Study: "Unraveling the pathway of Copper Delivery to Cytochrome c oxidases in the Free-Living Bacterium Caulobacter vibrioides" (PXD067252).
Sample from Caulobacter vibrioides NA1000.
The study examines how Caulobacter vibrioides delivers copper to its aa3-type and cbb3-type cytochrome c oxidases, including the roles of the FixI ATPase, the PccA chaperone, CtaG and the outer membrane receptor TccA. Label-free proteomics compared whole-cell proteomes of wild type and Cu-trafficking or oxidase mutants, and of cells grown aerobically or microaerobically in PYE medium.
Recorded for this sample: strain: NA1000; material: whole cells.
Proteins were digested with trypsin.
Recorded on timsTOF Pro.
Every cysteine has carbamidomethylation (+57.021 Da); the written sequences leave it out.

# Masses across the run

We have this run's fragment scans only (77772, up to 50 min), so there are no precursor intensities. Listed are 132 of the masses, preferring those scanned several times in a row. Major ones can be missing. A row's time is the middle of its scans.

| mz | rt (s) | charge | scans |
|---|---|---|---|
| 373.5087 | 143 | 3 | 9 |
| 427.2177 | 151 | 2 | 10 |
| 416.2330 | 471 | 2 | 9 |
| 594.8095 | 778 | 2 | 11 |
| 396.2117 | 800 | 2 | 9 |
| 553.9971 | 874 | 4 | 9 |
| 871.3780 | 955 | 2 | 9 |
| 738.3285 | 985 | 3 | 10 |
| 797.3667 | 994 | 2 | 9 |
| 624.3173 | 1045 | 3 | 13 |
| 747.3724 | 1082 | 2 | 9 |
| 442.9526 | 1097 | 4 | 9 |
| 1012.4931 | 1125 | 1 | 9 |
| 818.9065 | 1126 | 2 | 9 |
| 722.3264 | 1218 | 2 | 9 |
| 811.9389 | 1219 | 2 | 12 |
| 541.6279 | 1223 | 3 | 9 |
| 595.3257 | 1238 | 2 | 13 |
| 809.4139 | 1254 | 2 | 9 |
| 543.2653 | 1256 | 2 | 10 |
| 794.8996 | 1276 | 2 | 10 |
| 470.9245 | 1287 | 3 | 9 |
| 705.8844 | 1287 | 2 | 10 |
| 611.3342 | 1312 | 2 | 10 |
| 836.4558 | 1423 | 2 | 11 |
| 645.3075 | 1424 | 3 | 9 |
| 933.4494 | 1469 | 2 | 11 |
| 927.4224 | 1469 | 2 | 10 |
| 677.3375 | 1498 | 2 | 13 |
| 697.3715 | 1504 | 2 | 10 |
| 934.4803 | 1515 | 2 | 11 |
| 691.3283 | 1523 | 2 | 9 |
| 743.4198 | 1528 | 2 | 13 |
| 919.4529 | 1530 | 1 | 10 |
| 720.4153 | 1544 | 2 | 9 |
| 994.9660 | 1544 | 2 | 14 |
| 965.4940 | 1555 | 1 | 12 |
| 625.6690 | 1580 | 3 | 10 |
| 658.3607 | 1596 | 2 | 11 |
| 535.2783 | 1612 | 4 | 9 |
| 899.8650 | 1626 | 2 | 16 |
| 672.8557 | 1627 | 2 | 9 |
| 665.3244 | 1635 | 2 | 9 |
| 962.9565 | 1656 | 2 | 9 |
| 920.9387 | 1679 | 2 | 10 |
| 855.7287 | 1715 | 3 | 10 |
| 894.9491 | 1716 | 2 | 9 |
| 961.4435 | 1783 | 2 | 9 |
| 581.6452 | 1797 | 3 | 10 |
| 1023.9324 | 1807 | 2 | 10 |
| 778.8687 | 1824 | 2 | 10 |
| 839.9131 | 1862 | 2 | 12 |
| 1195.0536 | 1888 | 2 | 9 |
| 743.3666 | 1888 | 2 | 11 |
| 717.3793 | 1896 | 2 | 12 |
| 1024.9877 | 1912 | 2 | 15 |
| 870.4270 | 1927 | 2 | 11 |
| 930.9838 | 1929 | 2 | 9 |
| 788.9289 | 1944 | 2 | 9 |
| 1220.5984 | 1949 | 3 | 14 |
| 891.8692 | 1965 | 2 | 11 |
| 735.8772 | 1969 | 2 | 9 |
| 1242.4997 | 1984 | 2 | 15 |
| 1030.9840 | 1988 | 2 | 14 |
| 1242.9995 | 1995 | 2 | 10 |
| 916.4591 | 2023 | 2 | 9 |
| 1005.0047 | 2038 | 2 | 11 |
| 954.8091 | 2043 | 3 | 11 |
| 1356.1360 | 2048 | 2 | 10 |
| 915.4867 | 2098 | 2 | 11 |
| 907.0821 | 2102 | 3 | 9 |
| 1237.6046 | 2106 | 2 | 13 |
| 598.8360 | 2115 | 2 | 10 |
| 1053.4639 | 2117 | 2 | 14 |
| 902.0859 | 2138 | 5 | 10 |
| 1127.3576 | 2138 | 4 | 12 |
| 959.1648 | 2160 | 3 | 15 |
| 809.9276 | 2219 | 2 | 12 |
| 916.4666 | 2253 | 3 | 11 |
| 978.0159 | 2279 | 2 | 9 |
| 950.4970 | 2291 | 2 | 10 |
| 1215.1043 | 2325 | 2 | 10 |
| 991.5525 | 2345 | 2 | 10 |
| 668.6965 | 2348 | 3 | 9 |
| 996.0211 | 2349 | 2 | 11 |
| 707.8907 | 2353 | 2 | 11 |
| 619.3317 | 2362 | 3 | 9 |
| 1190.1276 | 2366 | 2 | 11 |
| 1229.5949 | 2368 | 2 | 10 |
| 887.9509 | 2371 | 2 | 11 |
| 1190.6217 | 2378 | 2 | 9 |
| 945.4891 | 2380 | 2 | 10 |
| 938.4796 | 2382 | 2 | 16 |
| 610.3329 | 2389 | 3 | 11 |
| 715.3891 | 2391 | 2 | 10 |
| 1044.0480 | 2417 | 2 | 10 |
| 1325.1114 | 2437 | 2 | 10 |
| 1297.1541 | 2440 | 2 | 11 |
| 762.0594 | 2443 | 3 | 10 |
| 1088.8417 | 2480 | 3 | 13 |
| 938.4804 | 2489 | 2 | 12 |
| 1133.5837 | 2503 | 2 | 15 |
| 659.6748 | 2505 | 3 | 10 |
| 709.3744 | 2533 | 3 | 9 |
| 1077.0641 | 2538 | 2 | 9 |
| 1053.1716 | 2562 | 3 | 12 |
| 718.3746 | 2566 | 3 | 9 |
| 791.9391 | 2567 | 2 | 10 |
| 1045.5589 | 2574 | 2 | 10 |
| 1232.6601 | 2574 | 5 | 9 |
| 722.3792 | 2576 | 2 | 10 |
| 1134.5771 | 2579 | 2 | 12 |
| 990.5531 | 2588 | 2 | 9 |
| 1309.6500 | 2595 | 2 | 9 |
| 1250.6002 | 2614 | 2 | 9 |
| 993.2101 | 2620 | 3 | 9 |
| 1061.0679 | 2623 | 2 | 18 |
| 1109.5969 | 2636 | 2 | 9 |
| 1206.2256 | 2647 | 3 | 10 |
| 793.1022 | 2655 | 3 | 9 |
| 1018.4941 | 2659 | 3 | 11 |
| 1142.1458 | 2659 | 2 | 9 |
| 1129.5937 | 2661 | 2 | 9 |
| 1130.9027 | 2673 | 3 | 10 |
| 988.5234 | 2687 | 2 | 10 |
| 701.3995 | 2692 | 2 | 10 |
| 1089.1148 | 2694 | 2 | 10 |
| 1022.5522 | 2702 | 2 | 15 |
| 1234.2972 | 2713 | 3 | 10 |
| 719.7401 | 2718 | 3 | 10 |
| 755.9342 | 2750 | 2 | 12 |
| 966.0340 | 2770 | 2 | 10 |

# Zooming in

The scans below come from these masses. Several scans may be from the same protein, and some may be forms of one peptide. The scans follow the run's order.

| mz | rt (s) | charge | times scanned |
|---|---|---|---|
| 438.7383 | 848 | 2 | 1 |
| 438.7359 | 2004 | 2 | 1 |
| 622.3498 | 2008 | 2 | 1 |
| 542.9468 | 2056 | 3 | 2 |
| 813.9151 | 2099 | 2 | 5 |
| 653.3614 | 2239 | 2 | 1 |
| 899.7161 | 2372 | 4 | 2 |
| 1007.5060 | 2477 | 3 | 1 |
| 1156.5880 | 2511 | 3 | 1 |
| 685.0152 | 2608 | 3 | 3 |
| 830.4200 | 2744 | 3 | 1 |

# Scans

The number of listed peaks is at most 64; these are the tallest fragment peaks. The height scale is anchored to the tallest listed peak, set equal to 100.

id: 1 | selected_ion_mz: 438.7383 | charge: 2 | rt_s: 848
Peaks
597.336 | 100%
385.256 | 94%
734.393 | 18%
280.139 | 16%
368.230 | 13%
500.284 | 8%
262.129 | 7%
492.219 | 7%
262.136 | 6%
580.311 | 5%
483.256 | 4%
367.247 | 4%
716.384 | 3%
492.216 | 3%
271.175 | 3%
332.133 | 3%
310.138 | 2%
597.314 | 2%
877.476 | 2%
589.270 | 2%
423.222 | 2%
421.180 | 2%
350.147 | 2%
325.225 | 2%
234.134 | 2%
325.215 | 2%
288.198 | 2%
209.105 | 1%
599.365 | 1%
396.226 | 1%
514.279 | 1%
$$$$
Shortlist:
1) AAHPDPIR	99%
Peak assignments:
ion	m/z
y2	288.20
y3	385.26
y4	500.28
y5	597.34
y6	734.39
b3	280.14
b5	492.22
b6	589.27
y2-17	271.18
y3-18	367.25
y3-17	368.23
y4-17	483.26
y5-17	580.31
y6-18	716.38
b3-18	262.13
int. AH	209.11
int. PDP	310.14
int. HPD	350.15
int. AHPD	421.18
int. PDPI	423.22

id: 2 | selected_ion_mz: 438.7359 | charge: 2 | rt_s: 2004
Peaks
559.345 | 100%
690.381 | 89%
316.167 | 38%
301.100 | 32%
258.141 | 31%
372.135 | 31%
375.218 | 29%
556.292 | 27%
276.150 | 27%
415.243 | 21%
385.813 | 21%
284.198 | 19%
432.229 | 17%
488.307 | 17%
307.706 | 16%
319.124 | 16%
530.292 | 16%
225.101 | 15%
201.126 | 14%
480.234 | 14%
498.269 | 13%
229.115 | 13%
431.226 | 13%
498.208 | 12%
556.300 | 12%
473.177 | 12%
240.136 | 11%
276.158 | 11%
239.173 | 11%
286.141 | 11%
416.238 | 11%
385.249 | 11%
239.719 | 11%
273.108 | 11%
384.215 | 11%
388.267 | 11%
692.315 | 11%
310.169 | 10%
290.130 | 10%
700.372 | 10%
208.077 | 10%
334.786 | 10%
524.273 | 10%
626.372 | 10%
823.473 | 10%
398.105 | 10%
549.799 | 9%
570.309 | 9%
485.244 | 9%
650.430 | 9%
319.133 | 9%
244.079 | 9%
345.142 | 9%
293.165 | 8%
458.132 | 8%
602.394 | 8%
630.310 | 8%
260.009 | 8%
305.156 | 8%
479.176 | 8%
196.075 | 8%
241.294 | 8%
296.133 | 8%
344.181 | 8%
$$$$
Shortlist:
1) WMALVEK	99%
Peak assignments:
ion	m/z
y2	276.16
y3	375.22
y4	488.31
y5	559.35
y6	690.38
y2-18	258.14
a2	290.13
int. ALV	284.20
int. MAL	316.17

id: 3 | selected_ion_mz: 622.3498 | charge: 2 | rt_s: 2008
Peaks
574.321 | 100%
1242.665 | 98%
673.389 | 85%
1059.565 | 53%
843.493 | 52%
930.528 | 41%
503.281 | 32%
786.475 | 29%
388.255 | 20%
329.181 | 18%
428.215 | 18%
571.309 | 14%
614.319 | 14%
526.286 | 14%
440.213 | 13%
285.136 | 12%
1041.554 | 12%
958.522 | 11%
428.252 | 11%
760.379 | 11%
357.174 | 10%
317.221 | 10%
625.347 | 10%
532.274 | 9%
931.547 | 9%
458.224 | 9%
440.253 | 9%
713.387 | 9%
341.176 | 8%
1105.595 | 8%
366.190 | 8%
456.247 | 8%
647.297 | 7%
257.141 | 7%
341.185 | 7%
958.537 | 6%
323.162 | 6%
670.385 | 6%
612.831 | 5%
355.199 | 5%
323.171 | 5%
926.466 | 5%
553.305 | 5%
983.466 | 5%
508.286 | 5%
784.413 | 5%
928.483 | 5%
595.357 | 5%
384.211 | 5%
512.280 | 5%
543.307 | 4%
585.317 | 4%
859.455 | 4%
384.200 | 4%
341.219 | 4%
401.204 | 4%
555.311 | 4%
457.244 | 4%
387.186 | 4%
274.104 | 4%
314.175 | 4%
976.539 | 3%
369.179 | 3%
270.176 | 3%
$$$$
Shortlist:
1) ALESGLVADAVAK	99%
Peak assignments:
ion	m/z
y3	317.22
y4	388.26
y5	503.28
y6	574.32
y7	673.39
y8	786.48
y9	843.49
y10	930.53
y11	1059.57
b3	314.18
b4	401.20
b5	458.22
b6	571.31
b7	670.39
y11-18	1041.55
b5-18	440.21
b6-18	553.31
int. ESG	274.10
int. GLVA	341.22
int. VADA	357.17
int. LESG	387.19
Likely interfering peptide: HFVVLDVEER, charge 2, m/z 621.83; its peaks: b2 285.14, y4 532.27, y5 647.30, y7 859.46, y8 958.52, y9 1105.60

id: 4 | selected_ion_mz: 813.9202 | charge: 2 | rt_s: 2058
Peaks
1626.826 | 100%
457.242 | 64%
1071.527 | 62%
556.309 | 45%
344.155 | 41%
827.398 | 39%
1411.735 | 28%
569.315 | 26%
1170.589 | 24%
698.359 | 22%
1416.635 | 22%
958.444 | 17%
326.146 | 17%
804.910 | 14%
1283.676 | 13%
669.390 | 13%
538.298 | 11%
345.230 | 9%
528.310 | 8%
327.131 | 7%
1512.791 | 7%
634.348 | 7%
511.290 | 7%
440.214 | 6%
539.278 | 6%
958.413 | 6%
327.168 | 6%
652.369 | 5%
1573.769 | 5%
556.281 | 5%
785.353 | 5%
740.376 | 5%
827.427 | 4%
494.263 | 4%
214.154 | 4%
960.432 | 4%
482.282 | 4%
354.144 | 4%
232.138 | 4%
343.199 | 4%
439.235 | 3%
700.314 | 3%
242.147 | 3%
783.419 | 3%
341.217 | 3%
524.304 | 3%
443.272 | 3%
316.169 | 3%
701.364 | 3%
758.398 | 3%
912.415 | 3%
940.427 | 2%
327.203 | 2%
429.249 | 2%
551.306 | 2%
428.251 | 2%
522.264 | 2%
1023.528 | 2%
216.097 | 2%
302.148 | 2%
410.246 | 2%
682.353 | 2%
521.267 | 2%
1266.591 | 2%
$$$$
Shortlist:
1) NTQLVLMEESHLGR	99%
Peak assignments:
ion	m/z
y2	232.14
y4	482.28
y5	569.32
y6	698.36
y7	827.40
y8	958.44
y9	1071.53
y10	1170.59
y11	1283.68
y12	1411.74
y13	1512.79
b2	216.10
b3	344.16
b4	457.24
b5	556.31
b6	669.39
y5-18	551.31
y8-18	940.43
b3-18	326.15
b3-17	327.13
b4-18	439.24
b4-17	440.21
b5-18	538.30
b5-17	539.28
b6-17	652.37
a4	429.25
a5	528.31
parent-18(2+)	804.91
parent	1626.83
int. QLV	341.22
int. TQL	343.20

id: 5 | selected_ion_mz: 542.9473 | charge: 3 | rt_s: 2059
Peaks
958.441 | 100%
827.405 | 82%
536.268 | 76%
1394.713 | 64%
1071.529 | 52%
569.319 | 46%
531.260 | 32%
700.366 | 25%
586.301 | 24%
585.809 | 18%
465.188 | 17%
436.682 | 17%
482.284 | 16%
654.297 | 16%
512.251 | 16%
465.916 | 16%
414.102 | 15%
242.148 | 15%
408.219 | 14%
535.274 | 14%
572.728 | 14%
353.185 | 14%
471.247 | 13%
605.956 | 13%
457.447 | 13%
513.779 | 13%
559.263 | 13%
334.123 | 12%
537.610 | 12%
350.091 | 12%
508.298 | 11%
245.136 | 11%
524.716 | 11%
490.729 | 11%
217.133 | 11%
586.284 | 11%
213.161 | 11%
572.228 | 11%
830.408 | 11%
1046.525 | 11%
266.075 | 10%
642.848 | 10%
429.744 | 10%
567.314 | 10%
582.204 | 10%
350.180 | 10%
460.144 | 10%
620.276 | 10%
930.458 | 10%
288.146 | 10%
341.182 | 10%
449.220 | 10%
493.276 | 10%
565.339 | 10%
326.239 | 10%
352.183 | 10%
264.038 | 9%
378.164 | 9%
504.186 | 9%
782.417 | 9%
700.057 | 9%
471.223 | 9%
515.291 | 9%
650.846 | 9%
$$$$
The same neutral mass as scan 4, at another charge and at about the same time. Recurring here: scan 4's y4, y5, y7, y8 and y9.
Shortlist:
1) NTQLVLMEESHLGR	90%
Peak assignments:
ion	m/z
y4	482.28
y5	569.32
y7	827.41
y8	958.44
y9	1071.53
y9(2+)	536.27
y10(2+)	585.81
y12-17	1394.71
b7-18	782.42
int. LV	213.16

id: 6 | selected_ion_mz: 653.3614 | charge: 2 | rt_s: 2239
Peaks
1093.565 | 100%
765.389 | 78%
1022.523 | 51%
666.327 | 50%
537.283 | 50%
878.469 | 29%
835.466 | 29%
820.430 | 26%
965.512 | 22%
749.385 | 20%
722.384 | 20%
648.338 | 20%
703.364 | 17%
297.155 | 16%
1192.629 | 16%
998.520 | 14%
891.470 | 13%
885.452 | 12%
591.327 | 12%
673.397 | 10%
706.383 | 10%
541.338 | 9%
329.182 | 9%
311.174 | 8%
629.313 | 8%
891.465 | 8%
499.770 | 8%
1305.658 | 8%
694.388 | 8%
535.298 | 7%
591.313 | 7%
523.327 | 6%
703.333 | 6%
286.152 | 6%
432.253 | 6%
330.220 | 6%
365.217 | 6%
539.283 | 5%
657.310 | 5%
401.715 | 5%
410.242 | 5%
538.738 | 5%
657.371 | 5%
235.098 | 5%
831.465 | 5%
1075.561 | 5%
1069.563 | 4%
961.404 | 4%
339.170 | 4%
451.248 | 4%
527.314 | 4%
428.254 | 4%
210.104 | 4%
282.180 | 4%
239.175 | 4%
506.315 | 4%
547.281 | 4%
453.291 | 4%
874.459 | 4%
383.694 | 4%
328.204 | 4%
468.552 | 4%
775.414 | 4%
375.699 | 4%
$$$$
Shortlist:
1) LVAGSLVESFQR	99%
Peak assignments:
ion	m/z
y4	537.28
y5	666.33
y6	765.39
y7	878.47
y8	965.51
y9	1022.52
y10	1093.57
y10(2+)	547.28
y11	1192.63
b5	428.25
b6	541.34
y2-17	286.15
y10-18	1075.56
b5-18	410.24
b6-18	523.33
int. AGSL	329.18
Likely interfering peptide: ALLHASELYAAATGPEFAK, charge 3, m/z 654.01; its peaks: y3 365.22, y5 591.31, y6 648.34, b7 722.38, y7 749.39, b8 835.47, b10 1069.56

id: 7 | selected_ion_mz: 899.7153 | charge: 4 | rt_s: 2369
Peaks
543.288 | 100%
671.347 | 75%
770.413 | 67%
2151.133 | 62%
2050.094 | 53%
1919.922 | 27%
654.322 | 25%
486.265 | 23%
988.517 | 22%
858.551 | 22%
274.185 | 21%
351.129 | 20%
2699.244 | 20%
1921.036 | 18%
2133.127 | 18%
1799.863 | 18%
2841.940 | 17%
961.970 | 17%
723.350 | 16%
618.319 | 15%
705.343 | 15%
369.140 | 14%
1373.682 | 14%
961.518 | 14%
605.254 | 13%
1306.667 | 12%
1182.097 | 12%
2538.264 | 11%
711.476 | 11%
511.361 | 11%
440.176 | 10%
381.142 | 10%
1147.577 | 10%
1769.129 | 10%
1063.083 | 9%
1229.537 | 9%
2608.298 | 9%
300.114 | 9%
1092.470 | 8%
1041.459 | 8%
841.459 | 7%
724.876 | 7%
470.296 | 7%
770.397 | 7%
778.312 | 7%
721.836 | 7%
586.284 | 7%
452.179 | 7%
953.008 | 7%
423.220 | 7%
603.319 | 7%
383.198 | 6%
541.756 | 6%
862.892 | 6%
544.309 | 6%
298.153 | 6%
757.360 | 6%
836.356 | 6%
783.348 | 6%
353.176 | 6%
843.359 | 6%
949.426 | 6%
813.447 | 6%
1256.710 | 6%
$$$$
Shortlist:
1) KILGVTVFPNADDKPPEVETPDSSAFAVQGPDVR	90%
Peak assignments:
ion	m/z
y2	274.19
y4	486.27
y5	543.29
y6	671.35
y7	770.41
y8	841.46
y9	988.52
y14(2+)	723.35
b5	511.36
b7	711.48
b8	858.55
b18	1921.04
b19	2050.09
b20	2151.13
b22(2+)	1182.10
b25	2608.30
y6-17	654.32
b20-18	2133.13
int. PPEV	423.22
int. PDSSAF	605.25

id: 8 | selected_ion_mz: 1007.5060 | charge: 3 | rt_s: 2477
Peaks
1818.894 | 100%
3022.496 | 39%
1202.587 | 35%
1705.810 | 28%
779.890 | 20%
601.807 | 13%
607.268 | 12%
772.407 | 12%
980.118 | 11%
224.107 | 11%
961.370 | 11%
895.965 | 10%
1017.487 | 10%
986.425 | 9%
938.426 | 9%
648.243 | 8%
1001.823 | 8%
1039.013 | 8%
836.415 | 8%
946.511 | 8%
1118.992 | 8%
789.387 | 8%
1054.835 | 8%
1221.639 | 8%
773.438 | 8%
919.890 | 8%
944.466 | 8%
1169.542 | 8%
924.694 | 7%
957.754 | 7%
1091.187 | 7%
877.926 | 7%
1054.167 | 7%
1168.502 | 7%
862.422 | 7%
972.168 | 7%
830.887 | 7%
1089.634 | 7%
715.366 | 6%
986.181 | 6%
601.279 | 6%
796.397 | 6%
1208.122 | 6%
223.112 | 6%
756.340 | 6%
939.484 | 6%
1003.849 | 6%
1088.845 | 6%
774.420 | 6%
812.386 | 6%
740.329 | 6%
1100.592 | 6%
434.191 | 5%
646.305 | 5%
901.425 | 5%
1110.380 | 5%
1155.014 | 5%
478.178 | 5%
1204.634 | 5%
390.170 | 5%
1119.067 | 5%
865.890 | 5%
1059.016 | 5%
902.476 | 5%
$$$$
Shortlist:
1) SYDAGIKPLLDQQM(+15.99)ELPEAFEAASGPVK	60%
2) something unlisted	40%
Peak assignments:
ion	m/z
y12	1202.59
y12(2+)	601.81
y15(2+)	796.40
b6	607.27
b13(2+)	715.37
b15	1705.81
b16	1818.89
b14-18(2+)	779.89
b16-17(2+)	901.43
a2	223.11
parent-17(3+)	1001.82
int. M(+15.99)EL	390.17

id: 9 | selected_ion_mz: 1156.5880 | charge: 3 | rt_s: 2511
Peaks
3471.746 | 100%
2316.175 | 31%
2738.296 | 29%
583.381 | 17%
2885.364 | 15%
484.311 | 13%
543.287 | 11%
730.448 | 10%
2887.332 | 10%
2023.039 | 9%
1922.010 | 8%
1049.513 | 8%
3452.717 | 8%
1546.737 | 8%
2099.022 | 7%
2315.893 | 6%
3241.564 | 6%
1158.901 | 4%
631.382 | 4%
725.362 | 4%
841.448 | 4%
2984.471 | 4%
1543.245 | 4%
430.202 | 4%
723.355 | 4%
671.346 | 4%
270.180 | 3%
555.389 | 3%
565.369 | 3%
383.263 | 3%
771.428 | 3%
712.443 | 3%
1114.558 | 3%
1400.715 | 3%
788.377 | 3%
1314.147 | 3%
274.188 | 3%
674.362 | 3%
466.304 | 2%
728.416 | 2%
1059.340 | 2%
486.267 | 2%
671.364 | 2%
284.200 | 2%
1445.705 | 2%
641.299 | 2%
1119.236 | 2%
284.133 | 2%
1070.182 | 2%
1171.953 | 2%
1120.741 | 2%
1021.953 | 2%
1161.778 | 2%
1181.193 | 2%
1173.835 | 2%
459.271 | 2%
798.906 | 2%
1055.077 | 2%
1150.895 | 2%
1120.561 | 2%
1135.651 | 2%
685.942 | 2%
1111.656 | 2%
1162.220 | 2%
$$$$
Relative to scan 7, this peptide measures about 128.09 Da lighter. The peaks in common include scan 7's y2, y4, y5, y6, y8 and y14(2+). Moved by the same mass: scan 7's b5 to 383.26 (b4 here), b7 to 583.38 (b6 here), b8 to 730.45 (b7 here), b19 to 1922.01 (b18 here), b20 to 2023.04 (b19 here).
Shortlist:
1) ILGVTVFPNADDKPPEVETPDSSAFAVQGPDVR	90%
Peak assignments:
ion	m/z
y2	274.19
y4	486.27
y5	543.29
y6	671.35
y8	841.45
y14	1445.71
y14(2+)	723.36
y15	1546.74
y20(2+)	1049.51
y26	2738.30
y27	2885.36
y29(2+)	1543.25
y31	3241.56
b3	284.20
b4	383.26
b5	484.31
b6	583.38
b7	730.45
b18	1922.01
b19	2023.04
b25(2+)	1314.15
b5-18	466.30
b6-18	565.37
b7-18	712.44
a6	555.39
parent-17(3+)	1150.90
int. LGV	270.18

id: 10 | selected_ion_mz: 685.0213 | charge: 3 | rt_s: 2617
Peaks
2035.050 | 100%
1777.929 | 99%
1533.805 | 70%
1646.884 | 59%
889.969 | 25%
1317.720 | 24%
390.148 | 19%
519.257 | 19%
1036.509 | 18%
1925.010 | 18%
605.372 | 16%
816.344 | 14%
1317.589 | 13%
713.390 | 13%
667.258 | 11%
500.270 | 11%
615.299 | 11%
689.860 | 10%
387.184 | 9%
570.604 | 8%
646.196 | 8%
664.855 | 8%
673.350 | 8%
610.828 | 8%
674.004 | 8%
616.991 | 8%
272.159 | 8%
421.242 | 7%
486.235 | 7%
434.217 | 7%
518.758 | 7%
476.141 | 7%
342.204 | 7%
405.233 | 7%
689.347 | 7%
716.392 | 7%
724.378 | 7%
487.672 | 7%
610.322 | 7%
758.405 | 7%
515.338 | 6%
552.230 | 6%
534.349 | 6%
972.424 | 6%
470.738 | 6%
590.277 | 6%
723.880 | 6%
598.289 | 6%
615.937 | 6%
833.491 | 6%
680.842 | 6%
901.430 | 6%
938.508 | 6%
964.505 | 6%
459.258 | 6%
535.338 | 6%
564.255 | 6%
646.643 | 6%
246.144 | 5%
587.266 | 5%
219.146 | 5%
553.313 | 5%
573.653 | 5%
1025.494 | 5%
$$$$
Shortlist:
1) QFMLSQVDRDDLALFVR	99%
Peak assignments:
ion	m/z
y4	534.35
y5	605.37
y7	833.49
y10(2+)	610.32
y12(2+)	723.88
y13	1533.81
y14	1646.88
y15	1777.93
y16	1925.01
y13-18(2+)	758.41
b3-17	390.15
b11-18	1317.59
y10(2+) 13C	610.83
y12(2+) 13C	724.38

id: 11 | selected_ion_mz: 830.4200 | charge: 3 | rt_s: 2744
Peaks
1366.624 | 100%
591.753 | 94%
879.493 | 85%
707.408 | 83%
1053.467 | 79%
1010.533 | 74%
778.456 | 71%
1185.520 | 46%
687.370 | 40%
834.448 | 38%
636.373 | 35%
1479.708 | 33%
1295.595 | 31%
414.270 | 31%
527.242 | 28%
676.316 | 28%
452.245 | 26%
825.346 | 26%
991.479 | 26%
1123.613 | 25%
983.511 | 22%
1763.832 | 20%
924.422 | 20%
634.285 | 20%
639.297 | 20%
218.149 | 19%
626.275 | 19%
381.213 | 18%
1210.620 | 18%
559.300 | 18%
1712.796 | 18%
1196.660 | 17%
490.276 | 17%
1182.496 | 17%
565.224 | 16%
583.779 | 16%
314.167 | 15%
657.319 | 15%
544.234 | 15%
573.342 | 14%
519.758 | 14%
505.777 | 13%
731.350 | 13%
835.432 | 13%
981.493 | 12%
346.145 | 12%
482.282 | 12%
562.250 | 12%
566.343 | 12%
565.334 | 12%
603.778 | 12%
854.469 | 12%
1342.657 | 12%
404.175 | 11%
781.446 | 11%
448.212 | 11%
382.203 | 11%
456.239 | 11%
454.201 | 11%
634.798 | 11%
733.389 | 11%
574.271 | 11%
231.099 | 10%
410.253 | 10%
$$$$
Shortlist:
1) TAHEAGGSNVEELALMTAAALAYAK	99%
Peak assignments:
ion	m/z
y2	218.15
y3	381.21
y4	452.25
y5	565.33
y6	636.37
y7	707.41
y8	778.46
y9	879.49
y10	1010.53
y10(2+)	505.78
y11	1123.61
b9	825.35
b10	924.42
b11	1053.47
b11(2+)	527.24
b12	1182.50
b12(2+)	591.75
b13	1295.60
b14	1366.62
b15	1479.71
y20-18(2+)	981.49
b9-18(2+)	404.18
b10-17(2+)	454.20
b13-18(2+)	639.30
b15-18(2+)	731.35

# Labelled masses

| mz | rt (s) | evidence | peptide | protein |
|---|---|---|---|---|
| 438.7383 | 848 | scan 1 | AAHPDPIR | Methylmalonyl-CoA mutase beta subunit (A0A0H3C946) |
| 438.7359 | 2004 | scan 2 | WMALVEK | Methylmalonyl-CoA mutase beta subunit (A0A0H3C946) |
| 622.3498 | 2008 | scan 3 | ALESGLVADAVAK | Methylmalonyl-CoA mutase beta subunit (A0A0H3C946) |
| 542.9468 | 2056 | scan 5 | NTQLVLMEESHLGR | Methylmalonyl-CoA mutase beta subunit (A0A0H3C946) |
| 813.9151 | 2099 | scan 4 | NTQLVLMEESHLGR | Methylmalonyl-CoA mutase beta subunit (A0A0H3C946) |
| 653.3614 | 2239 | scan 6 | LVAGSLVESFQR | fliP |
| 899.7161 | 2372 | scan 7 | KILGVTVFPNADDKPPEVETPDSSAFAVQGPDVR | Methylmalonyl-CoA mutase beta subunit (A0A0H3C946) |
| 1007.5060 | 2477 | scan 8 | SYDAGIKPLLDQQM(+15.99)ELPEAFEAASGPVK (uncertain) | fliP, if the peptide is right |
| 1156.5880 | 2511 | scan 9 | ILGVTVFPNADDKPPEVETPDSSAFAVQGPDVR | Methylmalonyl-CoA mutase beta subunit (A0A0H3C946) |
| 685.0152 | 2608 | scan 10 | QFMLSQVDRDDLALFVR | fliP |
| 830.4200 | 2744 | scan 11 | TAHEAGGSNVEELALMTAAALAYAK | Methylmalonyl-CoA mutase beta subunit (A0A0H3C946) |

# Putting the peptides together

- Scans 1, 2, 3, 4, 5, 7, 9 and 11: 7 peptides of Methylmalonyl-CoA mutase beta subunit (CCNA_02458, A0A0H3C946). These scans cover residues 20-26, 78-85, 212-236, 349-362, 400-412 and 427-460 of its 483 residues.
- Scans 6 and 10: 2 peptides of Flagellar biosynthetic protein FliP (fliP, Q45980). These scans cover residues 153-169 and 251-262 of its 266 residues. Scan 8 may belong here too.